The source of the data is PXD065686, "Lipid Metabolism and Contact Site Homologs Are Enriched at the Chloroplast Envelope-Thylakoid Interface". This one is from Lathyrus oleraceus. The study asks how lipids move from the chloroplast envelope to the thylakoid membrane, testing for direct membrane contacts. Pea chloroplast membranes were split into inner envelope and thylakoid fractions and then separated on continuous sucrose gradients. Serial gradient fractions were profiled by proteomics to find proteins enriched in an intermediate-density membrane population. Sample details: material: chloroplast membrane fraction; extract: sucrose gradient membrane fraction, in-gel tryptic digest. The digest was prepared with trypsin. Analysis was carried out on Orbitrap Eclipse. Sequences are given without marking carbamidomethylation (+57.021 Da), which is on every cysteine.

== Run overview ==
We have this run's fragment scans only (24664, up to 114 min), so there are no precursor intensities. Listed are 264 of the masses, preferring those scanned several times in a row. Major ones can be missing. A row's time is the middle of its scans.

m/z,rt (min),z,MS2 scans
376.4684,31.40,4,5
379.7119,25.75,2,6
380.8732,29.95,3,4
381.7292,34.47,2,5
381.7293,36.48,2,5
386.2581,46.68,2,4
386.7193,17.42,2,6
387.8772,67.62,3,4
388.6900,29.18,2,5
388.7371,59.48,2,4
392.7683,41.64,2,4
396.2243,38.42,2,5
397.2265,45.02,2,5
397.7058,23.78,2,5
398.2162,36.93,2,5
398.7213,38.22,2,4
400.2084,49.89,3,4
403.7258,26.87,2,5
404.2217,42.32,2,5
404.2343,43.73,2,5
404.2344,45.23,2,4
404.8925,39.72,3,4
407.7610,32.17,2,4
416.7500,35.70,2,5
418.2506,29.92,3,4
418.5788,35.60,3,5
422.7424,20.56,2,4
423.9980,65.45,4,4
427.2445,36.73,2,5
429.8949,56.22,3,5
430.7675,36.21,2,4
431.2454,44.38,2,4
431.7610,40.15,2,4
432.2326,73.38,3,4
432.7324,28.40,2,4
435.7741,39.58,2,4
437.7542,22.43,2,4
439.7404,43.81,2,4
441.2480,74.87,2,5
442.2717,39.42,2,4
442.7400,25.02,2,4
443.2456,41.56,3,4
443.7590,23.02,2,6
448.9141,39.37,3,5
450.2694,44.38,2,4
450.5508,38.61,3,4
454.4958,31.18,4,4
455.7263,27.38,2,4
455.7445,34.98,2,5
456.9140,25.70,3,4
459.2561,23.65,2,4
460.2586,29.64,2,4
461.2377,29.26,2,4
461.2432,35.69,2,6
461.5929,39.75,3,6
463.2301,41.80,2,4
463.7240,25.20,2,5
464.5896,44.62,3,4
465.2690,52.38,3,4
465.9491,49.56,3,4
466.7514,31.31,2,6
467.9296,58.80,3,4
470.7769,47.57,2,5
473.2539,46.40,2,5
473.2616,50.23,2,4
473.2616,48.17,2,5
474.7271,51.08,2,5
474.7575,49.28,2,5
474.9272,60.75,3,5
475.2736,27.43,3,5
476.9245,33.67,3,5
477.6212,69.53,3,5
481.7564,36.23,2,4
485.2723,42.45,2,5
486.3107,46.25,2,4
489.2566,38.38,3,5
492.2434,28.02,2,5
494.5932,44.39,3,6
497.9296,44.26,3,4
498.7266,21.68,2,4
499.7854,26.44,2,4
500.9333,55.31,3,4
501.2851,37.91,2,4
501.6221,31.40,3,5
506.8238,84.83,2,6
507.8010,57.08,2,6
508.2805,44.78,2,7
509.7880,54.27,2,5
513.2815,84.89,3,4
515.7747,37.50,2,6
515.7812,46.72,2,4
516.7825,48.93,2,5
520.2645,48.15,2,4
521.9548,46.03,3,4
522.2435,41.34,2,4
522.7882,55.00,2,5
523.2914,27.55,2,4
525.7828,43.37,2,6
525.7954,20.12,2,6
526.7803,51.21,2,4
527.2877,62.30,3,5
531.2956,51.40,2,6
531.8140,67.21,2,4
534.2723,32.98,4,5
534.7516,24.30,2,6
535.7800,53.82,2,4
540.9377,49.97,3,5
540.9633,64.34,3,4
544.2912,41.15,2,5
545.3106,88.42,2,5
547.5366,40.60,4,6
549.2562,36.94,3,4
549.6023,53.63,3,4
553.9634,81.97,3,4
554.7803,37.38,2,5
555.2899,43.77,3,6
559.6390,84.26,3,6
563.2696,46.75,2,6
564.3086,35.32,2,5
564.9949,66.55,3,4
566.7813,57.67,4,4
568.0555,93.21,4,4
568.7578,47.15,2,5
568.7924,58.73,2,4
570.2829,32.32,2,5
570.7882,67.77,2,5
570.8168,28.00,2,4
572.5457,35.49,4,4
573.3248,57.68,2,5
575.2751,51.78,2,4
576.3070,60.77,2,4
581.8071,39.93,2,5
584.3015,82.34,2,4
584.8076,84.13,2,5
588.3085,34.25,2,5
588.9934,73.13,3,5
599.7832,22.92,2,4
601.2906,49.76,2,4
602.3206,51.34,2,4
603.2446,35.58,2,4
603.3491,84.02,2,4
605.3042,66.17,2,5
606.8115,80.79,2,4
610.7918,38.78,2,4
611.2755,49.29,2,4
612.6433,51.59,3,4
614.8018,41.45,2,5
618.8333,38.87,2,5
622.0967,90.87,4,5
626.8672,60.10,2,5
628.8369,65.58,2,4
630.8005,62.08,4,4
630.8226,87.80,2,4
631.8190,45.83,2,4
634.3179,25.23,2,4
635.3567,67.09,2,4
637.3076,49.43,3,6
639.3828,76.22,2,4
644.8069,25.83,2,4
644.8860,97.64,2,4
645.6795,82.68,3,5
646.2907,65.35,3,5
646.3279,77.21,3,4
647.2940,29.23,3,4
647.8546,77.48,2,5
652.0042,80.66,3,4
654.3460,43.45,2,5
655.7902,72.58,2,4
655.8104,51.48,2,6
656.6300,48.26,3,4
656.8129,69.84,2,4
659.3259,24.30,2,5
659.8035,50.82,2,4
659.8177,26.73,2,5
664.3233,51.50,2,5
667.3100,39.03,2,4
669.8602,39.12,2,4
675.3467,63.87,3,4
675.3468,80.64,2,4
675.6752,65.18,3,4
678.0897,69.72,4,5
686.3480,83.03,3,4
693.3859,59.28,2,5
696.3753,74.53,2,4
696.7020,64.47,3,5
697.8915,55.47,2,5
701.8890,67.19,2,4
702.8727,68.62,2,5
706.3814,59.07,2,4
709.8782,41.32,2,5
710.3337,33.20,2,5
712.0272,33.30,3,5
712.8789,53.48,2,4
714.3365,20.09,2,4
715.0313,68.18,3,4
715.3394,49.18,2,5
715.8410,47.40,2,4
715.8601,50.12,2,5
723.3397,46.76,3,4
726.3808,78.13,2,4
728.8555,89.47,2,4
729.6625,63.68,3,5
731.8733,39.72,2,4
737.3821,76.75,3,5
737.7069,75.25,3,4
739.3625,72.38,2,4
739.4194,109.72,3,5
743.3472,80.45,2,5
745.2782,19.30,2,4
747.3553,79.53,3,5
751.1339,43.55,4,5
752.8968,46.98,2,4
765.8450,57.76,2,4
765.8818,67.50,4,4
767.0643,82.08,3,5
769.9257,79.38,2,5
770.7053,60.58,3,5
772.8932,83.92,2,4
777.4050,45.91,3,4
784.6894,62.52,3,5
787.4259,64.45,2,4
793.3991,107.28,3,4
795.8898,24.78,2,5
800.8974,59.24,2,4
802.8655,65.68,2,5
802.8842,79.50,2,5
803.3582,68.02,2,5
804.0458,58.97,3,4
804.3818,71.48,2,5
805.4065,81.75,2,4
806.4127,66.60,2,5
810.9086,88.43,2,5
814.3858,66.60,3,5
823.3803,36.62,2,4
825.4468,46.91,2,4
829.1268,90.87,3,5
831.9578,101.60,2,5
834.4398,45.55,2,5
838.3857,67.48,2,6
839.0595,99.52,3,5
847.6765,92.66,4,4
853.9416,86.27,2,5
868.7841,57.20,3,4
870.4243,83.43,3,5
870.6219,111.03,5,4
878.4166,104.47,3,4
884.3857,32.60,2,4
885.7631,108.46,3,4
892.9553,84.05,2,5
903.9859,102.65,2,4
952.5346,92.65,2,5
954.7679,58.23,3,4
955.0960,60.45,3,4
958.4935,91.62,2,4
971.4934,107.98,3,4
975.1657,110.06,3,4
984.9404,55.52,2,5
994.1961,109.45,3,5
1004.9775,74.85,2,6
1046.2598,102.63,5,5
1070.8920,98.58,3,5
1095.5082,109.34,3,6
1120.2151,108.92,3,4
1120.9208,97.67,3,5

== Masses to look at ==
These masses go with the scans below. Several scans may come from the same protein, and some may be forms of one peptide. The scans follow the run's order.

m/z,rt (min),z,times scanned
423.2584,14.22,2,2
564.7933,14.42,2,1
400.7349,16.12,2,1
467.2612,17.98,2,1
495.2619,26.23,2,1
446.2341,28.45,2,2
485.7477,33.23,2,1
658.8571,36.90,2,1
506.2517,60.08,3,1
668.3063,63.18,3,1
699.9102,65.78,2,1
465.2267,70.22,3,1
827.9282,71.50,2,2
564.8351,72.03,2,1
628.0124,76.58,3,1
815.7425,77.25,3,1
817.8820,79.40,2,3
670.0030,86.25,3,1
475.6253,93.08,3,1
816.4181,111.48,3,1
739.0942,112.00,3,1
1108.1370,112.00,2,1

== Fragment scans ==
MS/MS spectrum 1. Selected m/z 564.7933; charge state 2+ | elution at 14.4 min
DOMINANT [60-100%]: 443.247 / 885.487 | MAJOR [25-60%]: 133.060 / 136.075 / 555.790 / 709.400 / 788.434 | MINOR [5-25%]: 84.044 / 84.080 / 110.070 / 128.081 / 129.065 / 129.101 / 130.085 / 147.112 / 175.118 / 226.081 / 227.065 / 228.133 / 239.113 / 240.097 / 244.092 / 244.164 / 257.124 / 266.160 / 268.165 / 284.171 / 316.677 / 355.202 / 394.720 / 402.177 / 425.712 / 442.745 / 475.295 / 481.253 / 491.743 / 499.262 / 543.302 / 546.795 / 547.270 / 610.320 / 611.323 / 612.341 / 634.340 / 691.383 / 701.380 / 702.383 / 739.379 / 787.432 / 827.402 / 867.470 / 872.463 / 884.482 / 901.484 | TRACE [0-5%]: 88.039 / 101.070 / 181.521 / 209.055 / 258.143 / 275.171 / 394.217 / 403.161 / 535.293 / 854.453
Matched peaks:
| m/z | ion |
|---|---|
| 147.11 | y1 +K |
| 284.17 | y2 +H |
| 499.26 | y4 +SQ |
| 612.34 | y5 +L |
| 709.40 | y6 +P |
| 355.20 | y6(2+) |
| 872.46 | y7 +Y |
| 257.12 | b2 +QQ |
| 491.74 | b8(2+) |
| 129.10 | y1-H2O |
| 130.09 | y1-NH3 |
| 266.16 | y2-H2O |
| 394.22 | y3-H2O |
| 481.25 | y4-H2O |
| 691.38 | y6-H2O |
| 854.45 | y7-H2O |
| 239.11 | b2-H2O |
| 240.10 | b2-NH3 |
| 402.18 | b3-H2O |
| 403.16 | b3-NH3 |
| 827.40 | b7-H2O |
| 101.07 | a1 |
| 555.79 | p-H2O(2+) |
| 84.04 | Imm-Q-NH3 |
| 84.08 | Imm-K-NH3 |
| 110.07 | Imm-H |
| 136.08 | Imm-Y |
Peptide matches: {"QQYPLSQHK": 0.99}
Protein: Protoporphyrinogen oxidase (KIW84_035326, A0A9D4Y5T2)

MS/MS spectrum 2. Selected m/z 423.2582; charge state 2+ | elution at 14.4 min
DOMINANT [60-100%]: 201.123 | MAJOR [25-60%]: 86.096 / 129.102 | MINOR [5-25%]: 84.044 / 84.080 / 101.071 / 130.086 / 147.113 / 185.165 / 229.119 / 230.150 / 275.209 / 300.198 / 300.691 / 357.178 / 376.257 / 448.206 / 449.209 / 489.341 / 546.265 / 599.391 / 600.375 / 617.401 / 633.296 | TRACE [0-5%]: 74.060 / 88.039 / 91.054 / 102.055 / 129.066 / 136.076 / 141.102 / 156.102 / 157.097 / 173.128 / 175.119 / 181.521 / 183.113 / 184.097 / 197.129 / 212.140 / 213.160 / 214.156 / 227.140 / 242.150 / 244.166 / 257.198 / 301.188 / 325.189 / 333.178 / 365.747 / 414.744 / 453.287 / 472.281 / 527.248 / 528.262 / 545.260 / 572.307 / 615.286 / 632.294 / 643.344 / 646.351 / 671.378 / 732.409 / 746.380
Matched peaks:
| m/z | ion |
|---|---|
| 147.11 | y1 +K |
| 275.21 | y2 +K |
| 376.26 | y3 +T |
| 489.34 | y4 +I |
| 617.40 | y5 +Q |
| 365.75 | y6(2+) +I |
| 229.12 | b2 +DI |
| 357.18 | b3 +Q |
| 129.10 | y1-H2O |
| 130.09 | y1-NH3 |
| 257.20 | y2-H2O |
| 599.39 | y5-H2O |
| 600.38 | y5-NH3 |
| 300.20 | y5-H2O(2+) |
| 300.69 | y5-NH3(2+) |
| 88.04 | a1 |
| 201.12 | a2 |
| 414.74 | p-NH3(2+) |
| 212.14 | int TK-H2O |
| 214.16 | int IQ-CO |
| 230.15 | int TK |
| 242.15 | int IQ |
| 74.06 | Imm-T |
| 84.04 | Imm-Q-NH3 |
| 84.08 | Imm-K-NH3 |
| 86.10 | Imm-L/I |
| 101.07 | Imm-Q |
Peptide matches: {"DIQITKK": 0.99}
Protein: Protoporphyrinogen oxidase (KIW84_035326, A0A9D4Y5T2)

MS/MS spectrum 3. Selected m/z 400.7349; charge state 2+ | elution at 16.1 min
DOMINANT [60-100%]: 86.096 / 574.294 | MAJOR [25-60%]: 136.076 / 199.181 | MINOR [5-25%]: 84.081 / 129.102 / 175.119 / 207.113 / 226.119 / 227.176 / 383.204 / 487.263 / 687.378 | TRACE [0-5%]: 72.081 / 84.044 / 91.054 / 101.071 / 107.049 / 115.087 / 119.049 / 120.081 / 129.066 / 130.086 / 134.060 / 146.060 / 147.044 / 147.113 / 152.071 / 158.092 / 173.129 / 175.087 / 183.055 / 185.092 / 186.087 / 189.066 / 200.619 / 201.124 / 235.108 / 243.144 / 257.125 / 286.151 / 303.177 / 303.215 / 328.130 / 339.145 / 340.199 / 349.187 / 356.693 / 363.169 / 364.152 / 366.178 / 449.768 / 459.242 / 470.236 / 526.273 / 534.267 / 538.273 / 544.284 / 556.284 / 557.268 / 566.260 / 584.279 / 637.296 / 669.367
Matched peaks:
| m/z | ion |
|---|---|
| 175.12 | y1 +R |
| 303.18 | y2 +Q |
| 487.26 | y4 +SP |
| 574.29 | y5 +S |
| 687.38 | y6 +L |
| 227.18 | b2 +LL |
| 158.09 | y1-NH3 |
| 286.15 | y2-NH3 |
| 383.20 | y3-NH3 |
| 470.24 | y4-NH3 |
| 556.28 | y5-H2O |
| 557.27 | y5-NH3 |
| 669.37 | y6-H2O |
| 199.18 | a2 |
| 173.13 | int LS-CO |
| 185.09 | int SP |
| 201.12 | int LS |
| 226.12 | int PQ |
| 84.04 | Imm-Q-NH3 |
| 86.10 | Imm-L/I |
| 101.07 | Imm-Q |
Peptide matches: {"LLSSPQR": 0.99}
Protein: Uncharacterized protein (KIW84_063855, A0A9D4WAY4)

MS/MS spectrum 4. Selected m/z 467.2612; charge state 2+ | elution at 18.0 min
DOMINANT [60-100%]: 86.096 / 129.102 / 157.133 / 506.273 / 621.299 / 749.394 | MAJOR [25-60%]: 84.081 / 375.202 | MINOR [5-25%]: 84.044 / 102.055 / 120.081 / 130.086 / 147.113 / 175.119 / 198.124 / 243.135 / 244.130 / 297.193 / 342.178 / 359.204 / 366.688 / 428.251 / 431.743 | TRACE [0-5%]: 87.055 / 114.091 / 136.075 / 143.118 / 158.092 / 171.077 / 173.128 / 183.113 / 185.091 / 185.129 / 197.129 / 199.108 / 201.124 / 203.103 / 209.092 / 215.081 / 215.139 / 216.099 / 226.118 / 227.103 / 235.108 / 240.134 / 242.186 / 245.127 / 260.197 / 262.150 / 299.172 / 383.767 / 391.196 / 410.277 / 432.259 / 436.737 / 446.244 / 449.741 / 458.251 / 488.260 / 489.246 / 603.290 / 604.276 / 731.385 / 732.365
Matched peaks:
| m/z | ion |
|---|---|
| 175.12 | y1 +R |
| 262.15 | y2 +S |
| 359.20 | y3 +P |
| 506.27 | y4 +F |
| 621.30 | y5 +D |
| 749.39 | y6 +K |
| 375.20 | y6(2+) |
| 431.74 | y7(2+) +I |
| 185.13 | b2 +AI |
| 428.25 | b4 +KD |
| 158.09 | y1-NH3 |
| 245.13 | y2-NH3 |
| 342.18 | y3-NH3 |
| 488.26 | y4-H2O |
| 489.25 | y4-NH3 |
| 603.29 | y5-H2O |
| 604.28 | y5-NH3 |
| 731.39 | y6-H2O |
| 732.37 | y6-NH3 |
| 366.69 | y6-NH3(2+) |
| 157.13 | a2 |
| 185.09 | int PS |
| 242.19 | int IK |
| 244.13 | int KD |
| 391.20 | int KDF |
| 84.08 | Imm-K-NH3 |
| 86.10 | Imm-L/I |
| 120.08 | Imm-F |
Peptide matches: {"AIKDFPSR": 0.99}
Protein: Uncharacterized protein (KIW84_063855, A0A9D4WAY4)

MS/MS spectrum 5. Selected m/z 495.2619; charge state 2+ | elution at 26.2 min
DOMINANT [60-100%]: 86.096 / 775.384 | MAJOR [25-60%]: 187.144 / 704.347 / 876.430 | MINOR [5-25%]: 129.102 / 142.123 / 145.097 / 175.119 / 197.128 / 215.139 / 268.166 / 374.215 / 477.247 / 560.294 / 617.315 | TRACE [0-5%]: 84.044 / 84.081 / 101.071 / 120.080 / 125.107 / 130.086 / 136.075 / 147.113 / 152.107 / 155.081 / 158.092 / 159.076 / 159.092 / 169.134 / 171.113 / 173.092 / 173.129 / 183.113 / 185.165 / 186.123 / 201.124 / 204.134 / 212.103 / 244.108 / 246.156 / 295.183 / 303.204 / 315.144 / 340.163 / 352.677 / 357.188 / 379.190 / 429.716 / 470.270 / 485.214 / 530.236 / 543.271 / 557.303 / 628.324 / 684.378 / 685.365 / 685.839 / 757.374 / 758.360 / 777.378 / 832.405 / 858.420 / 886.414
Matched peaks:
| m/z | ion |
|---|---|
| 175.12 | y1 +R |
| 246.16 | y2 +A |
| 374.22 | y3 +Q |
| 560.29 | y4 +W |
| 617.32 | y5 +G |
| 704.35 | y6 +S |
| 352.68 | y6(2+) |
| 775.38 | y7 +A |
| 876.43 | y8 +T |
| 215.14 | b2 +IT |
| 158.09 | y1-NH3 |
| 357.19 | y3-NH3 |
| 543.27 | y4-NH3 |
| 757.37 | y7-H2O |
| 758.36 | y7-NH3 |
| 379.19 | y7-H2O(2+) |
| 858.42 | y8-H2O |
| 429.72 | y8-H2O(2+) |
| 197.13 | b2-H2O |
| 268.17 | b3-H2O |
| 187.14 | a2 |
| 145.10 | int TA-CO |
| 155.08 | int TA-H2O |
| 159.08 | int AS |
| 173.09 | int TA |
| 244.11 | int GW |
| 315.14 | int WQ |
| 84.04 | Imm-Q-NH3 |
| 86.10 | Imm-L/I |
| 101.07 | Imm-Q |
| 159.09 | Imm-W |
Peptide matches: {"ITASGWQAR": 0.99}
Protein: Peptide deformylase (KIW84_077053, A0A9D4VZQ5)

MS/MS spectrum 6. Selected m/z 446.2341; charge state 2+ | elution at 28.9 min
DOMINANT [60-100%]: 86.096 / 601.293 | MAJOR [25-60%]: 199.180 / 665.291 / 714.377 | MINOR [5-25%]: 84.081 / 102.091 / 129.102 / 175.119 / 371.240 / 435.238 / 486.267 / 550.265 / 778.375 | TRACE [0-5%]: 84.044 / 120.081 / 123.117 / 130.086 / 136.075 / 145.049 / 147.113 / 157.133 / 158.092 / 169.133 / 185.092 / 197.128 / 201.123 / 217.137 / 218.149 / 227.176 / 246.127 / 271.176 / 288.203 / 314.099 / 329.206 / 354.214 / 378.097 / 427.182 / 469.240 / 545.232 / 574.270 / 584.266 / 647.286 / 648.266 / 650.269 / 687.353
Matched peaks:
| m/z | ion |
|---|---|
| 175.12 | y1 +R |
| 288.20 | y2 +I |
| 435.24 | y3 +M[Oxidation] |
| 550.27 | y4 +D |
| 665.29 | y5 +D |
| 778.38 | y6 +I |
| 227.18 | b2 +II |
| 158.09 | y1-NH3 |
| 271.18 | y2-NH3 |
| 371.24 | y3-CH4SO |
| 486.27 | y4-CH4SO |
| 601.29 | y5-CH4SO |
| 647.29 | y5-H2O |
| 648.27 | y5-NH3 |
| 714.38 | y6-CH4SO |
| 199.18 | a2 |
| 378.10 | int DDM[Oxidation] |
| 86.10 | Imm-L/I |
Peptide matches: {"IIDDM[Oxidation]IR": 0.99}
Protein: Peptide deformylase (KIW84_077053, A0A9D4VZQ5)

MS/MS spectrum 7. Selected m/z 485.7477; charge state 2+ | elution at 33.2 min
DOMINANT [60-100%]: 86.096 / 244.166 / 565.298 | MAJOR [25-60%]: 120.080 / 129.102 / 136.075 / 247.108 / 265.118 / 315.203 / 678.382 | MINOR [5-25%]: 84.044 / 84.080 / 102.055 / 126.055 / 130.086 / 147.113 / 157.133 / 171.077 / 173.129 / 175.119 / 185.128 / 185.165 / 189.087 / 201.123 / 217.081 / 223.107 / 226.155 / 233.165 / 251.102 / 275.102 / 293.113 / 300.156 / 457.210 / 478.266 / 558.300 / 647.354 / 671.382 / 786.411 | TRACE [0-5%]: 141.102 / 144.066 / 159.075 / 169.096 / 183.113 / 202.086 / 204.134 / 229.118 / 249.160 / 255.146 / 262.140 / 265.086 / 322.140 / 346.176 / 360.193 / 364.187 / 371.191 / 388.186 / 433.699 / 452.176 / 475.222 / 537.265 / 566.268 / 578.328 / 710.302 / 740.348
Matched peaks:
| m/z | ion |
|---|---|
| 147.11 | y1 +K |
| 244.17 | y2 +P |
| 315.20 | y3 +A |
| 478.27 | y4 +Y |
| 565.30 | y5 +S |
| 678.38 | y6 +I |
| 293.11 | b2 +EY |
| 129.10 | y1-H2O |
| 130.09 | y1-NH3 |
| 226.16 | y2-H2O |
| 275.10 | b2-H2O |
| 388.19 | b3-H2O |
| 475.22 | b4-H2O |
| 102.06 | a1 |
| 265.12 | a2 |
| 141.10 | int AP-CO |
| 169.10 | int AP |
| 173.13 | int IS-CO |
| 183.11 | int IS-H2O |
| 201.12 | int IS |
| 223.11 | int SY-CO |
| 251.10 | int SY |
| 322.14 | int SYA |
| 346.18 | int YIS-H2O |
| 364.19 | int YIS |
| 84.04 | Imm-E-H2O |
| 84.08 | Imm-K-NH3 |
| 86.10 | Imm-L/I |
| 136.08 | Imm-Y |
Peptide matches: {"EYISYAPK": 0.99}
Protein: Peptide deformylase (KIW84_077053, A0A9D4VZQ5)

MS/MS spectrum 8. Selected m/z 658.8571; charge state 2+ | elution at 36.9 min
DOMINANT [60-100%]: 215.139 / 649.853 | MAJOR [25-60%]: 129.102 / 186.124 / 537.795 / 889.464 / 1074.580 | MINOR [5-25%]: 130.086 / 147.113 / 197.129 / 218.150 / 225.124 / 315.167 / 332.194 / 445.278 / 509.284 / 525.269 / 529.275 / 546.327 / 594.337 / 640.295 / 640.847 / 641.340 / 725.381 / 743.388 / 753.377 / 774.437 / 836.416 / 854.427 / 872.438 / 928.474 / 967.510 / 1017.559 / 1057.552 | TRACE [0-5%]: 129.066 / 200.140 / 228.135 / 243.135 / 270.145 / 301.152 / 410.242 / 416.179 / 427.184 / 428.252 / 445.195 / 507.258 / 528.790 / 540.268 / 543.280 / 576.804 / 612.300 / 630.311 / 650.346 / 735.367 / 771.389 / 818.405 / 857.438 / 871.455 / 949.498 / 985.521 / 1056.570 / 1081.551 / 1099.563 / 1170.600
Matched peaks:
| m/z | ion |
|---|---|
| 147.11 | y1 +K |
| 218.15 | y2 +A |
| 332.19 | y3 +N |
| 445.28 | y4 +L |
| 546.33 | y5 +T |
| 774.44 | y7 +DL |
| 889.46 | y8 +D |
| 1017.56 | y9 +K |
| 509.28 | y9(2+) |
| 1074.58 | y10 +G |
| 537.80 | y10(2+) |
| 594.34 | y11(2+) +I |
| 243.14 | b2 +EI |
| 428.25 | b4 +GK |
| 543.28 | b5 +D |
| 771.39 | b7 +DL |
| 872.44 | b8 +T |
| 985.52 | b9 +L |
| 1099.56 | b10 +N |
| 1170.60 | b11 +A |
| 129.10 | y1-H2O |
| 130.09 | y1-NH3 |
| 200.14 | y2-H2O |
| 315.17 | y3-NH3 |
| 871.46 | y8-H2O |
| 1056.57 | y10-H2O |
| 1057.55 | y10-NH3 |
| 528.79 | y10-H2O(2+) |
| 225.12 | b2-H2O |
| 410.24 | b4-H2O |
| 525.27 | b5-H2O |
| 640.30 | b6-H2O |
| 753.38 | b7-H2O |
| 854.43 | b8-H2O |
| 967.51 | b9-H2O |
| 1081.55 | b10-H2O |
| 576.80 | b11-H2O(2+) |
| 215.14 | a2 |
| 649.85 | p-H2O(2+) |
| 650.35 | p-NH3(2+) |
| 186.12 | int GK |
| 228.14 | int LN |
| 301.15 | int GKD |
| 416.18 | int GKDD |
| 445.20 | int DDLT |
Peptide matches: {"EIGKDDLTLNAK": 0.99}
Protein: Protoporphyrinogen oxidase (KIW84_035326, A0A9D4Y5T2)

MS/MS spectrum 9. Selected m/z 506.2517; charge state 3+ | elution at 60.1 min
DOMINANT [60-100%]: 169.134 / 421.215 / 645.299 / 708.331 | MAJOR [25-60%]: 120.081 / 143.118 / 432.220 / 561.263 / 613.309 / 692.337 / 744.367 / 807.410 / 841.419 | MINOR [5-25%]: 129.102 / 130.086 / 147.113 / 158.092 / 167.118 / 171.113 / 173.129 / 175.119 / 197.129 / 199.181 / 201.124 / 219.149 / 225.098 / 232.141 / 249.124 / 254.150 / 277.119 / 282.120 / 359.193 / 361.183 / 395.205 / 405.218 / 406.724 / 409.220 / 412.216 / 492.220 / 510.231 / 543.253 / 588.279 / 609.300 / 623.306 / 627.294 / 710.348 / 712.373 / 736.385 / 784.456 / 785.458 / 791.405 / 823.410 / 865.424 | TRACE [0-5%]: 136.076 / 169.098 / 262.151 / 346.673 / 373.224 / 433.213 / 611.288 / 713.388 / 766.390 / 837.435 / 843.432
Matched peaks:
| m/z | ion |
|---|---|
| 175.12 | y1 +R |
| 232.14 | y2 +G |
| 361.18 | y3 +E |
| 432.22 | y4 +A |
| 561.26 | y5 +E |
| 708.33 | y6 +F |
| 225.10 | b2 +SH |
| 282.12 | b3 +G |
| 395.21 | b4 +L |
| 510.23 | b5 +D |
| 609.30 | b6 +V |
| 710.35 | b7 +T |
| 158.09 | y1-NH3 |
| 543.25 | y5-H2O |
| 492.22 | b5-H2O |
| 692.34 | b7-H2O |
| 346.67 | b7-H2O(2+) |
| 791.41 | b8-H2O |
| 143.12 | int GL-CO |
| 171.11 | int GL |
| 173.13 | int VT-CO |
| 201.12 | int VT |
| 249.12 | int FE-CO |
| 277.12 | int FE |
| 120.08 | Imm-F |
Peptide matches: {"SHGLDVTVFEAEGR": 0.99}
Protein: Protoporphyrinogen oxidase (KIW84_035326, A0A9D4Y5T2)

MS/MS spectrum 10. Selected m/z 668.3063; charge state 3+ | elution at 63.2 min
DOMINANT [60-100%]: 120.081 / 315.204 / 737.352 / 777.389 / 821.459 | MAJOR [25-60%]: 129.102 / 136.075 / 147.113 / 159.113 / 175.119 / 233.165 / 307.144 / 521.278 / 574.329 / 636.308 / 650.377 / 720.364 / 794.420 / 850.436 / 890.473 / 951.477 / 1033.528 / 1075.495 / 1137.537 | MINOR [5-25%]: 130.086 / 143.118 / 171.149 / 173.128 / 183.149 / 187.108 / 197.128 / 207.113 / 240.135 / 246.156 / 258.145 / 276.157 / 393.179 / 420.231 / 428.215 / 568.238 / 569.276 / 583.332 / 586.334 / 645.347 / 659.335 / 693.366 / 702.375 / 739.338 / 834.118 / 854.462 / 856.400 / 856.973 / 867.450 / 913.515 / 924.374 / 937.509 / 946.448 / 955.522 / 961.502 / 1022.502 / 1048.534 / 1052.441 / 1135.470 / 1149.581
Matched peaks:
| m/z | ion |
|---|---|
| 147.11 | y1 +K |
| 307.14 | y2 +C |
| 420.23 | y3 +L |
| 521.28 | y4 +T |
| 636.31 | y5 +D |
| 737.35 | y6 +T |
| 850.44 | y7 +L |
| 951.48 | y8 +T |
| 739.34 | y13(2+) |
| 856.40 | y15(2+) +SF |
| 924.37 | b9 |
| 1052.44 | b10 +Q |
| 129.10 | y1-H2O |
| 130.09 | y1-NH3 |
| 1135.47 | b11-H2O |
| 568.24 | b11-H2O(2+) |
| 120.08 | Imm-F |
Peptide matches: {"GSFSFHGGM[Oxidation]QTLTDTLCK": 0.99}
Protein: Protoporphyrinogen oxidase (KIW84_035326, A0A9D4Y5T2)

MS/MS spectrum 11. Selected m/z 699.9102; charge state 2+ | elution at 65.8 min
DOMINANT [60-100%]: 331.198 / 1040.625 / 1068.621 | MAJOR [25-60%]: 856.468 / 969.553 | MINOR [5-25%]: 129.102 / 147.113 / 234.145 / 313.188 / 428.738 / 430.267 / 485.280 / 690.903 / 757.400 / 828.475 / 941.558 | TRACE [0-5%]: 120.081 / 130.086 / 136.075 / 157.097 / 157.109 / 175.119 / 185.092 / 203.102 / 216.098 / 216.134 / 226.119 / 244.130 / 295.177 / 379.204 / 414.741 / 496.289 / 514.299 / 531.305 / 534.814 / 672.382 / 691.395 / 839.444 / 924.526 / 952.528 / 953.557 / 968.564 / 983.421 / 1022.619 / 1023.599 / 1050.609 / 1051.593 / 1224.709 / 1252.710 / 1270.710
Matched peaks:
| m/z | ion |
|---|---|
| 147.11 | y1 +K |
| 234.15 | y2 +S |
| 331.20 | y3 +P |
| 430.27 | y4 +V |
| 496.29 | b4 |
| 757.40 | b7 +GFG |
| 379.20 | b7(2+) |
| 856.47 | b8 +V |
| 428.74 | b8(2+) |
| 969.55 | b9 +L |
| 485.28 | b9(2+) |
| 1068.62 | b10 +V |
| 534.81 | b10(2+) |
| 1252.71 | b12 +PS |
| 129.10 | y1-H2O |
| 130.09 | y1-NH3 |
| 216.13 | y2-H2O |
| 313.19 | y3-H2O |
| 1224.71 | y12-H2O |
| 839.44 | b8-NH3 |
| 952.53 | b9-NH3 |
| 1050.61 | b10-H2O |
| 1051.59 | b10-NH3 |
| 828.48 | a8 |
| 941.56 | a9 |
| 1040.63 | a10 |
| 690.90 | p-H2O(2+) |
| 691.40 | p-NH3(2+) |
| 157.10 | int GV |
| 185.09 | int PS |
| 120.08 | Imm-F |
Peptide matches: {"RPLEGFGVLVPSK": 0.99}
Protein: Protoporphyrinogen oxidase (KIW84_035326, A0A9D4Y5T2)

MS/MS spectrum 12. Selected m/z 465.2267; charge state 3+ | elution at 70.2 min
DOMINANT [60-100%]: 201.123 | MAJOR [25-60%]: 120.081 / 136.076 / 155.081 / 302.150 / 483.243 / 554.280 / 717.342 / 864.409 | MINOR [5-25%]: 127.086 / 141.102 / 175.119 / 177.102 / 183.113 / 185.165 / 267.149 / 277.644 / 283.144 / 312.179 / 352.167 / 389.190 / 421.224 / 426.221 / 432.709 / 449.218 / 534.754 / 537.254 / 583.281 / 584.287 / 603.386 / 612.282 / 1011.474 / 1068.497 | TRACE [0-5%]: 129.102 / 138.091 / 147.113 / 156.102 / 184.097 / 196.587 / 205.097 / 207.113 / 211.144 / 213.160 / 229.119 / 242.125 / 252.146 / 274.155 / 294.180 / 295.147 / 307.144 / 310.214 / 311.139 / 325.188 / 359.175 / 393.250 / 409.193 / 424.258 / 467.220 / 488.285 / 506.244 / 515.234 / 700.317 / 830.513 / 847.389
Matched peaks:
| m/z | ion |
|---|---|
| 175.12 | y1 +R |
| 312.18 | y2 +H |
| 426.22 | y3 +N |
| 483.24 | y4 +G |
| 242.13 | y4(2+) |
| 554.28 | y5 +A |
| 277.64 | y5(2+) |
| 717.34 | y6 +Y |
| 359.18 | y6(2+) |
| 864.41 | y7 +F |
| 432.71 | y7(2+) |
| 1011.47 | y8 +F |
| 506.24 | y8(2+) |
| 1068.50 | y9 +G |
| 534.75 | y9(2+) |
| 583.28 | y10(2+) +P |
| 389.19 | y10(3+) |
| 229.12 | b2 +DL |
| 409.19 | y3-NH3 |
| 537.25 | y5-NH3 |
| 700.32 | y6-NH3 |
| 847.39 | y7-NH3 |
| 201.12 | a2 |
| 127.09 | int PG-CO |
| 155.08 | int PG |
| 177.10 | int GF-CO |
| 205.10 | int GF |
| 211.14 | int LP |
| 283.14 | int FY-CO |
| 302.15 | int PGF |
| 311.14 | int FY |
| 352.17 | int GFF |
| 449.22 | int PGFF |
| 612.28 | int PGFFY |
| 120.08 | Imm-F |
| 136.08 | Imm-Y |
Peptide matches: {"DLPGFFYAGNHR": 0.99}
Protein: Protoporphyrinogen oxidase (KIW84_035326, A0A9D4Y5T2)

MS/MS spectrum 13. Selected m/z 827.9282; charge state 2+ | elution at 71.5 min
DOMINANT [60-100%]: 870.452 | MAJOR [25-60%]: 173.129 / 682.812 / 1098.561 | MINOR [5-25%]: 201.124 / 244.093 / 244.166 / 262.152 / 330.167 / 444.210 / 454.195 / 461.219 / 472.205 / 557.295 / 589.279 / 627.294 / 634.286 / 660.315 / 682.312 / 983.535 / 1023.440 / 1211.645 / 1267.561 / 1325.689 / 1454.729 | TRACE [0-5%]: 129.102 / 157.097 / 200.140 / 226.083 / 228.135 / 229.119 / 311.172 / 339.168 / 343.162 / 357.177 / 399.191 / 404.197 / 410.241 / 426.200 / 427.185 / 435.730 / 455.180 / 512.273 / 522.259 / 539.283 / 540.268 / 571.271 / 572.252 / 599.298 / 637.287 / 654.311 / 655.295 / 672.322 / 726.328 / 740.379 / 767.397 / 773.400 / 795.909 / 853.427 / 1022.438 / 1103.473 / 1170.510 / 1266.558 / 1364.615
Matched peaks:
| m/z | ion |
|---|---|
| 244.17 | y2 +PK |
| 404.20 | y3 +C |
| 461.22 | y4 +G |
| 589.28 | y5 +Q |
| 660.32 | y6 +A |
| 773.40 | y7 +L |
| 870.45 | y8 +P |
| 435.73 | y8(2+) |
| 983.54 | y9 +L |
| 1098.56 | y10 +D |
| 1211.65 | y11 +L |
| 1325.69 | y12 +N |
| 1454.73 | y13 +E |
| 201.12 | b2 +TV |
| 330.17 | b3 +E |
| 444.21 | b4 +N |
| 557.30 | b5 +L |
| 672.32 | b6 +D |
| 129.10 | y1-H2O |
| 572.25 | y5-NH3 |
| 853.43 | y8-NH3 |
| 426.20 | b4-H2O |
| 427.19 | b4-NH3 |
| 539.28 | b5-H2O |
| 540.27 | b5-NH3 |
| 654.31 | b6-H2O |
| 655.30 | b6-NH3 |
| 767.40 | b7-H2O |
| 173.13 | a2 |
| 200.14 | int NL-CO |
| 226.08 | int EN-H2O |
| 228.14 | int NL |
| 229.12 | int VE |
| 244.09 | int EN |
| 339.17 | int ENL-H2O |
| 343.16 | int VEN |
| 357.18 | int ENL |
| 410.24 | int PLAQ |
| 472.21 | int ENLD |
| 627.29 | int PLAQGC |
Peptide matches: {"TVENLDLPLAQGCPK": 0.99}
Protein: Peptide deformylase (KIW84_077053, A0A9D4VZQ5)

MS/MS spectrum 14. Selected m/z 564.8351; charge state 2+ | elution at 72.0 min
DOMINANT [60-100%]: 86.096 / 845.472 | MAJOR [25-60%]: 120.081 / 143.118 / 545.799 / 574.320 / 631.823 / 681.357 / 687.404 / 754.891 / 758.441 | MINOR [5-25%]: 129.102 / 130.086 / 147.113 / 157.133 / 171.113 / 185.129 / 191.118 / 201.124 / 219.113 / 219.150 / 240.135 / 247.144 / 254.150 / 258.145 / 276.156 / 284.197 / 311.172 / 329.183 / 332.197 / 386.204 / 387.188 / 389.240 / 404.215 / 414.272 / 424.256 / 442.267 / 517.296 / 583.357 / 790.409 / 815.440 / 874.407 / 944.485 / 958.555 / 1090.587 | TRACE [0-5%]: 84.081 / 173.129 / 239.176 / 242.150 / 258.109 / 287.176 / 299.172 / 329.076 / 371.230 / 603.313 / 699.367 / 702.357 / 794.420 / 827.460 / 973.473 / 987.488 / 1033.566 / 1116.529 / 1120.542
Matched peaks:
| m/z | ion |
|---|---|
| 147.11 | y1 +K |
| 276.16 | y2 +E |
| 404.22 | y3 +Q |
| 517.30 | y4 +L |
| 574.32 | y5 +G |
| 687.40 | y6 +L |
| 758.44 | y7 +A |
| 845.47 | y8 +S |
| 958.56 | y9 +I |
| 171.11 | b2 +GL |
| 284.20 | b3 +I |
| 371.23 | b4 +S |
| 442.27 | b5 +A |
| 129.10 | y1-H2O |
| 130.09 | y1-NH3 |
| 258.15 | y2-H2O |
| 386.20 | y3-H2O |
| 387.19 | y3-NH3 |
| 827.46 | y8-H2O |
| 424.26 | b5-H2O |
| 143.12 | a2 |
| 414.27 | a5 |
| 173.13 | int IS-CO |
| 201.12 | int IS |
| 242.15 | int LQ |
| 258.11 | int QE |
| 299.17 | int GLQ |
| 329.18 | int SALG |
| 84.08 | Imm-K-NH3 |
| 86.10 | Imm-L/I |
Peptide matches: {"GLISALGLQEK": 0.99}
Protein: Protoporphyrinogen oxidase (KIW84_035326, A0A9D4Y5T2)
Apparently also in the isolation window: IAFVGDGPYRVELEK (3+, m/z 564.97): b2 185.13, b3 332.20, y3 389.24, b6 603.31, y8 1033.57, y9 1090.59

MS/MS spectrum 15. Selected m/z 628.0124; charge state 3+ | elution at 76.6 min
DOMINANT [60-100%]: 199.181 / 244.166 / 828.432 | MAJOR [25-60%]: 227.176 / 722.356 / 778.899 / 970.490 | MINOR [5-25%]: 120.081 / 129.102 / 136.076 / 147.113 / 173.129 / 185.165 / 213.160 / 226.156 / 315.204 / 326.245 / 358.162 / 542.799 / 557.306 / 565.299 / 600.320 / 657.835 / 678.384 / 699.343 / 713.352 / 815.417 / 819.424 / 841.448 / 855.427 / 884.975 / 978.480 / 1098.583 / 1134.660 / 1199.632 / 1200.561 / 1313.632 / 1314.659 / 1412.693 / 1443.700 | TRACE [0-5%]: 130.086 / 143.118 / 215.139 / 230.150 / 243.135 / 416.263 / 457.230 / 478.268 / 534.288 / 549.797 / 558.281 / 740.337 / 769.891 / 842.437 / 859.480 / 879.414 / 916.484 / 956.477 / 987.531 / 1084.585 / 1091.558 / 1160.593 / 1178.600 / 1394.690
Relative to scan 7, this peptide measures about 911.53 Da heavier. The peaks in common include scan 7's y1, y2, y3, y4, y5 and y6.
Matched peaks:
| m/z | ion |
|---|---|
| 147.11 | y1 +K |
| 244.17 | y2 +P |
| 315.20 | y3 +A |
| 478.27 | y4 +Y |
| 565.30 | y5 +S |
| 678.38 | y6 +I |
| 841.45 | y7 +Y |
| 970.49 | y8 +E |
| 1098.58 | y9 +K |
| 549.80 | y9(2+) |
| 1199.63 | y10 +T |
| 600.32 | y10(2+) |
| 1314.66 | y11 +D |
| 657.84 | y11(2+) |
| 1443.70 | y12 +E |
| 722.36 | y12(2+) |
| 778.90 | y13(2+) +L |
| 828.43 | y14(2+) +V |
| 884.98 | y15(2+) +I |
| 227.18 | b2 +II |
| 326.25 | b3 +V |
| 129.10 | y1-H2O |
| 130.09 | y1-NH3 |
| 226.16 | y2-H2O |
| 713.35 | y12-H2O(2+) |
| 769.89 | y13-H2O(2+) |
| 819.42 | y14-H2O(2+) |
| 199.18 | a2 |
| 185.17 | int IV-CO |
| 213.16 | int IV |
| 215.14 | int LE-CO |
| 230.15 | int TK |
| 243.14 | int LE |
| 358.16 | int LED |
| 457.23 | int VLED |
| 136.08 | Imm-Y |
Peptide matches: {"IIVLEDTKEYISYAPK": 0.99}
Protein: Peptide deformylase (KIW84_077053, A0A9D4VZQ5)

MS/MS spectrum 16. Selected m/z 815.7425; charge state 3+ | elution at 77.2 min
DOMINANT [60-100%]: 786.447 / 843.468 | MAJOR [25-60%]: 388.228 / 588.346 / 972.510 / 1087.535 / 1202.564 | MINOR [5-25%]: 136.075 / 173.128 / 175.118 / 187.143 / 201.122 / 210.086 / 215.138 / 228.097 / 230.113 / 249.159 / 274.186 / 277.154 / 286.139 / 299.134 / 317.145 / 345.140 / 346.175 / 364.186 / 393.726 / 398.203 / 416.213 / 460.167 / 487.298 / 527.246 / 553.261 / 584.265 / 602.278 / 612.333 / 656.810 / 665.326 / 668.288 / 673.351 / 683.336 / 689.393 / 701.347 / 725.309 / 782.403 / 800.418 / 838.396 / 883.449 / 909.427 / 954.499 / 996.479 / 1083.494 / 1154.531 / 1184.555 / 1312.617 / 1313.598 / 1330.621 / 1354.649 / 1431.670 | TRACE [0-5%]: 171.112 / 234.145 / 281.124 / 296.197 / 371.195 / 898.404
Matched peaks:
| m/z | ion |
|---|---|
| 175.12 | y1 +R |
| 274.19 | y2 +V |
| 388.23 | y3 +N |
| 487.30 | y4 +V |
| 588.35 | y5 +T |
| 689.39 | y6 +T |
| 786.45 | y7 +P |
| 393.73 | y7(2+) |
| 843.47 | y8 +G |
| 972.51 | y9 +E |
| 1087.54 | y10 +D |
| 1202.56 | y11 +D |
| 1330.62 | y12 +Q |
| 1431.67 | y13 +T |
| 317.15 | b4 |
| 416.21 | b5 +V |
| 602.28 | b7 +EG |
| 701.35 | b8 +V |
| 800.42 | b9 +V |
| 954.50 | y9-H2O |
| 1184.56 | y11-H2O |
| 1312.62 | y12-H2O |
| 1313.60 | y12-NH3 |
| 656.81 | y12-H2O(2+) |
| 228.10 | b3-H2O |
| 299.13 | b4-H2O |
| 398.20 | b5-H2O |
| 527.25 | b6-H2O |
| 584.27 | b7-H2O |
| 683.34 | b8-H2O |
| 782.40 | b9-H2O |
| 883.45 | b10-H2O |
| 673.35 | a8 |
| 171.11 | int AV |
| 173.13 | int VT-CO |
| 187.14 | int TL-CO |
| 201.12 | int VT |
| 215.14 | int TL |
| 230.11 | int TQ |
| 286.14 | int VEG |
| 345.14 | int TQD |
| 460.17 | int TQDD |
| 612.33 | int PTTVNV |
Peptide matches: {"GTSAVEGVVTLTQDDEGPTTVNVR": 0.99}
Protein: Superoxide dismutase [Cu-Zn], chloroplastic (SODCP, P11964)
Apparently also in the isolation window: LYSIASSAIGDFGDSK (2+, m/z 815.90): y2 234.15, b2 277.15, b3 364.19, y5 553.26, y6 668.29, y7 725.31, y8 838.40, y9 909.43, y11 1083.49, y12 1154.53, y14 1354.65

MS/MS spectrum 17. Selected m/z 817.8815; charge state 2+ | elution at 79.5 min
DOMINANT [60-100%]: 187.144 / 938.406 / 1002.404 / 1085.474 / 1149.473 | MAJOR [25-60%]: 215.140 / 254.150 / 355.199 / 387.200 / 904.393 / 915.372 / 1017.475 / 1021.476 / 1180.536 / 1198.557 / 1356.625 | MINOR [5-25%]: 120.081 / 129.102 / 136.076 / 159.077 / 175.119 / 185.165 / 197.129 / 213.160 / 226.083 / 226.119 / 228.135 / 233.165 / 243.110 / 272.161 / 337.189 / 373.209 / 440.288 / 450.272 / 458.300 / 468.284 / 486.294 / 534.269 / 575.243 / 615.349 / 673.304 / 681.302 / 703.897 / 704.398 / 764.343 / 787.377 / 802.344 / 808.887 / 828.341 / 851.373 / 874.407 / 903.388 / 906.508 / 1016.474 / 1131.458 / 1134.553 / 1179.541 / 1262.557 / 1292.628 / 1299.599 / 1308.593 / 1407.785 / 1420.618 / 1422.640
Matched peaks:
| m/z | ion |
|---|---|
| 175.12 | y1 +R |
| 387.20 | y3 +PD |
| 534.27 | y4 +F |
| 681.30 | y5 +M[Oxidation] |
| 828.34 | y6 +M[Oxidation] |
| 915.37 | y7 +S |
| 1002.40 | y8 +S |
| 1149.47 | y9 +F |
| 575.24 | y9(2+) |
| 1262.56 | y10 +L |
| 1420.62 | y12 +GT |
| 215.14 | b2 +TL |
| 272.16 | b3 +G |
| 373.21 | b4 +T |
| 486.29 | b5 +L |
| 764.34 | y6-CH4SO |
| 851.37 | y7-CH4SO |
| 938.41 | y8-CH4SO |
| 1085.47 | y9-CH4SO |
| 1131.46 | y9-H2O |
| 1198.56 | y10-CH4SO |
| 1299.60 | y11-CH4SO |
| 673.30 | y11-H2O(2+) |
| 1356.63 | y12-CH4SO |
| 197.13 | b2-H2O |
| 254.15 | b3-H2O |
| 355.20 | b4-H2O |
| 468.28 | b5-H2O |
| 615.35 | b6-H2O |
| 187.14 | a2 |
| 458.30 | a5 |
| 159.08 | int GT |
| 120.08 | Imm-F |
Peptide matches: {"TLGTLFSSM[Oxidation]M[Oxidation]FPDR": 0.99}
Protein: Protoporphyrinogen oxidase (KIW84_035326, A0A9D4Y5T2)

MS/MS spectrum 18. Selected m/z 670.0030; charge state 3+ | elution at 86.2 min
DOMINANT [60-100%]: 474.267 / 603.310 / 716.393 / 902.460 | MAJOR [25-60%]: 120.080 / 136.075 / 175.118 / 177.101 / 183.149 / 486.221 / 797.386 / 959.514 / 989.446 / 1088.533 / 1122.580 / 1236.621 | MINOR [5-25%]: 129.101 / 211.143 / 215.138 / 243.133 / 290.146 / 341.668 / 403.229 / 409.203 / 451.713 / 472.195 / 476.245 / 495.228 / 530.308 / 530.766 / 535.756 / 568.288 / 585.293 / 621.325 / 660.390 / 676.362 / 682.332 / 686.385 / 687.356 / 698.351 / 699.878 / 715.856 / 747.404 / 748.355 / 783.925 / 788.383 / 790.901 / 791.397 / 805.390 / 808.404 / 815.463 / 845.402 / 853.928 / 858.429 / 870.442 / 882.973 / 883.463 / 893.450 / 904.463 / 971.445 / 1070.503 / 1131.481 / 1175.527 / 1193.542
Matched peaks:
| m/z | ion |
|---|---|
| 175.12 | y1 +R |
| 290.15 | y2 +D |
| 403.23 | y3 +I |
| 474.27 | y4 +A |
| 603.31 | y5 +E |
| 716.39 | y6 +L |
| 815.46 | y7 +V |
| 959.51 | y9 +GS |
| 1122.58 | y10 +Y |
| 1236.62 | y11 +N |
| 715.86 | y13(2+) +GH |
| 797.39 | y14(2+) +Y |
| 853.93 | y15(2+) +L |
| 902.46 | y16(2+) +P |
| 1193.54 | b11 |
| 585.29 | y5-H2O |
| 788.38 | y14-H2O(2+) |
| 893.45 | y16-H2O(2+) |
| 1175.53 | b11-H2O |
| 177.10 | a2 |
| 183.15 | int PL-CO |
| 211.14 | int PL |
| 215.14 | int LE-CO |
| 243.13 | int LE |
| 472.20 | int YGHN |
| 568.29 | int PLYGH |
| 682.33 | int PLYGHN |
| 120.08 | Imm-F |
| 136.08 | Imm-Y |
Peptide matches: {"GFPLYGHNYGSVLEAIDR": 0.99}
Protein: Protoporphyrinogen oxidase (KIW84_035326, A0A9D4Y5T2)

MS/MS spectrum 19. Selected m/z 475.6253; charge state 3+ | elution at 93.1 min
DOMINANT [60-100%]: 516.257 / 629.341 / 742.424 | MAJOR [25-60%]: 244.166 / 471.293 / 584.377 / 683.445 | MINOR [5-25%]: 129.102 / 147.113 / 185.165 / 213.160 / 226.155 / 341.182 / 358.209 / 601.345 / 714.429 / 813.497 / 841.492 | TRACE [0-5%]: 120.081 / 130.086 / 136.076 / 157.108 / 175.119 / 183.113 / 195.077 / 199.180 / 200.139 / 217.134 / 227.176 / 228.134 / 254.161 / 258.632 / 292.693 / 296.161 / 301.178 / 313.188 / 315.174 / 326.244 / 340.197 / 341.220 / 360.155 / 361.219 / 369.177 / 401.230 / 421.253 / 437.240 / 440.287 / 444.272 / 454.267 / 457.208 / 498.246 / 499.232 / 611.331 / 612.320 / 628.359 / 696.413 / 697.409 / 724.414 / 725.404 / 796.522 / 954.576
Matched peaks:
| m/z | ion |
|---|---|
| 147.11 | y1 +K |
| 244.17 | y2 +P |
| 358.21 | y3 +N |
| 471.29 | y4 +L |
| 584.38 | y5 +I |
| 292.69 | y5(2+) |
| 683.45 | y6 +V |
| 796.52 | y7 +L |
| 254.16 | b2 +RP |
| 401.23 | b3 +F |
| 516.26 | b4 +D |
| 258.63 | b4(2+) |
| 629.34 | b5 +L |
| 315.17 | b5(2+) |
| 742.42 | b6 +L |
| 841.49 | b7 +V |
| 421.25 | b7(2+) |
| 954.58 | b8 +I |
| 129.10 | y1-H2O |
| 130.09 | y1-NH3 |
| 226.16 | y2-H2O |
| 340.20 | y3-H2O |
| 341.18 | y3-NH3 |
| 454.27 | y4-NH3 |
| 498.25 | b4-H2O |
| 499.23 | b4-NH3 |
| 611.33 | b5-H2O |
| 612.32 | b5-NH3 |
| 724.41 | b6-H2O |
| 725.40 | b6-NH3 |
| 601.35 | a5 |
| 714.43 | a6 |
| 813.50 | a7 |
| 185.17 | int LV-CO |
| 199.18 | int LL-CO |
| 200.14 | int LN-CO |
| 213.16 | int LV |
| 227.18 | int LL |
| 228.13 | int LN |
| 326.24 | int LLV |
| 341.22 | int ILN |
| 360.16 | int PFD |
| 440.29 | int VILN |
| 120.08 | Imm-F |
Peptide matches: {"RPFDLLVILNPK": 0.99}
Protein: Peptide deformylase (KIW84_077053, A0A9D4VZQ5)

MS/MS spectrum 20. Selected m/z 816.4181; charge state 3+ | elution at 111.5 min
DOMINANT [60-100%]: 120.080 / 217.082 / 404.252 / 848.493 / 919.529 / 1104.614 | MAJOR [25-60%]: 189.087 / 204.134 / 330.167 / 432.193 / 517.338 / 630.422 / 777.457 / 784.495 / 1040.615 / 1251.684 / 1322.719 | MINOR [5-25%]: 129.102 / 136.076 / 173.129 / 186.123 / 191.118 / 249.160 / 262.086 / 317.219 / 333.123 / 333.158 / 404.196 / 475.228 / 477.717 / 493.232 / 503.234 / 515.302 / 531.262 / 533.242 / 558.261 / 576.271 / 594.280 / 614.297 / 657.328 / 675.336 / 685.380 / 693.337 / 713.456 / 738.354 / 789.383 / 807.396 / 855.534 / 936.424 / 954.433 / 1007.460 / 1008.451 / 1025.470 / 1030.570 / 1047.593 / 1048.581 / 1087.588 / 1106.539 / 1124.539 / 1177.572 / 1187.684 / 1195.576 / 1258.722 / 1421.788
Matched peaks: none made
Peptide matches: unidentified
A peptide near this m/z would explain some peaks: SEIYTVNM[Oxidation]AVAFGQAAM[Oxidation]LLSLGK (3+, m/z 816.09): y2 204.13, b2 217.08, y3 317.22, b3 330.17, y4 404.25, b4 493.23, y5 517.34, b5 594.28, y6 630.42, y7 777.46, y8 848.49, y9 919.53, y10 1047.59, y11 1104.61, y12 1251.68, y13 1322.72, y14 1421.79

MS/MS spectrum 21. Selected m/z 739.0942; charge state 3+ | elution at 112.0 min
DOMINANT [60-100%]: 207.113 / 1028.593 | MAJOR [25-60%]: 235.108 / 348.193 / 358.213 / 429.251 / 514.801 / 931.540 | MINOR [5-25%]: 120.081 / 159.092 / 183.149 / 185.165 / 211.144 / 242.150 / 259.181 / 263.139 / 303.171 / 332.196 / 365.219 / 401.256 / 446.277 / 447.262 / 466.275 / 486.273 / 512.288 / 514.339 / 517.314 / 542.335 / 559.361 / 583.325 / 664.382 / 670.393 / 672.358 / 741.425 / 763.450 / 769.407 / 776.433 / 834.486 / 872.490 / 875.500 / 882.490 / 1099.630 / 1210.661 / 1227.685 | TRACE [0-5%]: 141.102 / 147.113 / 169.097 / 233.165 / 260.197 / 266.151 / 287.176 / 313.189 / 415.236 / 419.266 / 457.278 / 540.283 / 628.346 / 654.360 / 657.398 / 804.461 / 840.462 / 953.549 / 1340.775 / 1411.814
Matched peaks:
| m/z | ion |
|---|---|
| 147.11 | y1 +K |
| 260.20 | y2 +I |
| 446.28 | y3 +W |
| 517.31 | y4 +A |
| 664.38 | y5 +F |
| 763.45 | y6 +V |
| 834.49 | y7 +A |
| 931.54 | y8 +P |
| 466.28 | y8(2+) |
| 1028.59 | y9 +P |
| 514.80 | y9(2+) |
| 1099.63 | y10 +A |
| 1227.69 | y11 +Q |
| 1340.78 | y12 +L |
| 1411.81 | y13 +A |
| 235.11 | b2 +SF |
| 348.19 | b3 +L |
| 447.26 | b4 +V |
| 657.40 | b6 +PL |
| 804.46 | b7 +F |
| 875.50 | b8 +A |
| 1210.66 | y11-NH3 |
| 429.25 | b4-H2O |
| 207.11 | a2 |
| 419.27 | a4 |
| 141.10 | int AP-CO |
| 169.10 | int AP |
| 183.15 | int PL-CO |
| 211.14 | int PL |
| 242.15 | int LQ |
| 266.15 | int APP |
| 313.19 | int ALQ |
| 332.20 | int LFA |
| 358.21 | int PLF |
| 365.22 | int PPAV |
| 415.24 | int PAVF |
| 457.28 | int FLVP |
| 486.27 | int PAVFA |
| 512.29 | int PPAVF |
| 542.34 | int PLFAL |
| 583.33 | int PPAVFA |
| 670.39 | int PLFALQ |
| 120.08 | Imm-F |
| 159.09 | Imm-W |
Peptide matches: {"SFLVPLFALQAPPAVFAWIK": 0.99}
Protein: Uncharacterized protein (KIW84_071702, A0A9D4VJF0)

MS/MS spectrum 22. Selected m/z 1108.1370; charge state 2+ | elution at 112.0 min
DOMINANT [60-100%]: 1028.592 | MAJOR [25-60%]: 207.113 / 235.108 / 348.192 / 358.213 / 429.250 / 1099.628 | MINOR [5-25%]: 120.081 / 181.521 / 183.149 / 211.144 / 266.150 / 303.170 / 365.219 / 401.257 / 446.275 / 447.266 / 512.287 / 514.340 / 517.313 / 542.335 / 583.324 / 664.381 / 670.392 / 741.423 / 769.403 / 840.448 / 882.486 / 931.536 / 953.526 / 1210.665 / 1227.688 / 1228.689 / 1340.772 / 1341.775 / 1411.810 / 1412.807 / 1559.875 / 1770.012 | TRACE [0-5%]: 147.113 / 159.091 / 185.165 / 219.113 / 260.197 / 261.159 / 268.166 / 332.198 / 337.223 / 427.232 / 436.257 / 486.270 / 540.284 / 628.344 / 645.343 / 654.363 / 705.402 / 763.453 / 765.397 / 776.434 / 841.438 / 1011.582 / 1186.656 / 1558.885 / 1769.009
The same neutral mass as scan 21, at another charge and at about the same time. Shared peaks include that scan's y5, y6, y8, y9, y10, y11, y12 and y13.
Matched peaks:
| m/z | ion |
|---|---|
| 147.11 | y1 +K |
| 260.20 | y2 +I |
| 446.28 | y3 +W |
| 517.31 | y4 +A |
| 664.38 | y5 +F |
| 763.45 | y6 +V |
| 931.54 | y8 +PA |
| 1028.59 | y9 +P |
| 1099.63 | y10 +A |
| 1227.69 | y11 +Q |
| 1340.77 | y12 +L |
| 1411.81 | y13 +A |
| 1558.89 | y14 +F |
| 1769.01 | y16 +PL |
| 235.11 | b2 +SF |
| 348.19 | b3 +L |
| 1770.01 | b17 |
| 1210.67 | y11-NH3 |
| 429.25 | b4-H2O |
| 207.11 | a2 |
| 183.15 | int PL-CO |
| 211.14 | int PL |
| 219.11 | int FA |
| 261.16 | int FL |
| 266.15 | int APP |
| 268.17 | int PAV |
| 332.20 | int LFA |
| 358.21 | int PLF |
| 365.22 | int PPAV |
| 486.27 | int PAVFA |
| 512.29 | int PPAVF |
| 542.34 | int PLFAL |
| 583.32 | int PPAVFA |
| 670.39 | int PLFALQ |
| 120.08 | Imm-F |
| 159.09 | Imm-W |
| 1228.69 | y11+i |
| 1341.78 | y12+i |
| 1559.88 | y14+i |
Peptide matches: {"SFLVPLFALQAPPAVFAWIK": 0.99}
Protein: Uncharacterized protein (KIW84_071702, A0A9D4VJF0)

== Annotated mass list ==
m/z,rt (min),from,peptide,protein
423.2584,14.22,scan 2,DIQITKK,Protoporphyrinogen oxidase (A0A9D4Y5T2)
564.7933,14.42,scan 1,QQYPLSQHK,Protoporphyrinogen oxidase (A0A9D4Y5T2)
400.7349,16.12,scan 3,LLSSPQR,Uncharacterized protein (A0A9D4WAY4)
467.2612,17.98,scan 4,AIKDFPSR,Uncharacterized protein (A0A9D4WAY4)
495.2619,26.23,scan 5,ITASGWQAR,Peptide deformylase (A0A9D4VZQ5)
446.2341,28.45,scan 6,IIDDM[Oxidation]IR,Peptide deformylase (A0A9D4VZQ5)
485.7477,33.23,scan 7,EYISYAPK,Peptide deformylase (A0A9D4VZQ5)
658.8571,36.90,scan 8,EIGKDDLTLNAK,Protoporphyrinogen oxidase (A0A9D4Y5T2)
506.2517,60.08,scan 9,SHGLDVTVFEAEGR,Protoporphyrinogen oxidase (A0A9D4Y5T2)
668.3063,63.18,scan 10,GSFSFHGGM[Oxidation]QTLTDTLCK,Protoporphyrinogen oxidase (A0A9D4Y5T2)
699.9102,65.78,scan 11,RPLEGFGVLVPSK,Protoporphyrinogen oxidase (A0A9D4Y5T2)
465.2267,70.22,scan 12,DLPGFFYAGNHR,Protoporphyrinogen oxidase (A0A9D4Y5T2)
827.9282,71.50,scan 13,TVENLDLPLAQGCPK,Peptide deformylase (A0A9D4VZQ5)
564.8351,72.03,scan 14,GLISALGLQEK,Protoporphyrinogen oxidase (A0A9D4Y5T2)
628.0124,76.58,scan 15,IIVLEDTKEYISYAPK,Peptide deformylase (A0A9D4VZQ5)
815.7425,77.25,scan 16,GTSAVEGVVTLTQDDEGPTTVNVR,SODCP
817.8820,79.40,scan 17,TLGTLFSSM[Oxidation]M[Oxidation]FPDR,Protoporphyrinogen oxidase (A0A9D4Y5T2)
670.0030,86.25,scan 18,GFPLYGHNYGSVLEAIDR,Protoporphyrinogen oxidase (A0A9D4Y5T2)
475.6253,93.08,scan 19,RPFDLLVILNPK,Peptide deformylase (A0A9D4VZQ5)
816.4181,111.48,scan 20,unassigned,-
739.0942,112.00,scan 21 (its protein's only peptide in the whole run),SFLVPLFALQAPPAVFAWIK,Uncharacterized protein (A0A9D4VJF0) (rests on one peptide)
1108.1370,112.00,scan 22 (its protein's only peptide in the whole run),SFLVPLFALQAPPAVFAWIK,Uncharacterized protein (A0A9D4VJF0) (rests on one peptide)

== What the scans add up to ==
- Scans 1, 2, 8, 9, 10, 11, 12, 14, 17 and 18: 10 peptides of Protoporphyrinogen oxidase (KIW84_035326, A0A9D4Y5T2). These scans cover residues 36-49, 80-99, 238-267, 311-317, 348-360, 368-381, 438-455 and 459-470 of its 502 residues.
- Scans 3 and 4: 2 peptides of Uncharacterized protein (KIW84_063855, A0A9D4WAY4). These scans cover residues 162-168 and 191-198 of its 257 residues.
- Scans 5, 6, 7, 13, 15 and 19: 6 peptides of Peptide deformylase (KIW84_077053, A0A9D4VZQ5). These scans cover residues 103-109, 130-145, 154-165, 210-218 and 243-257 of its 261 residues.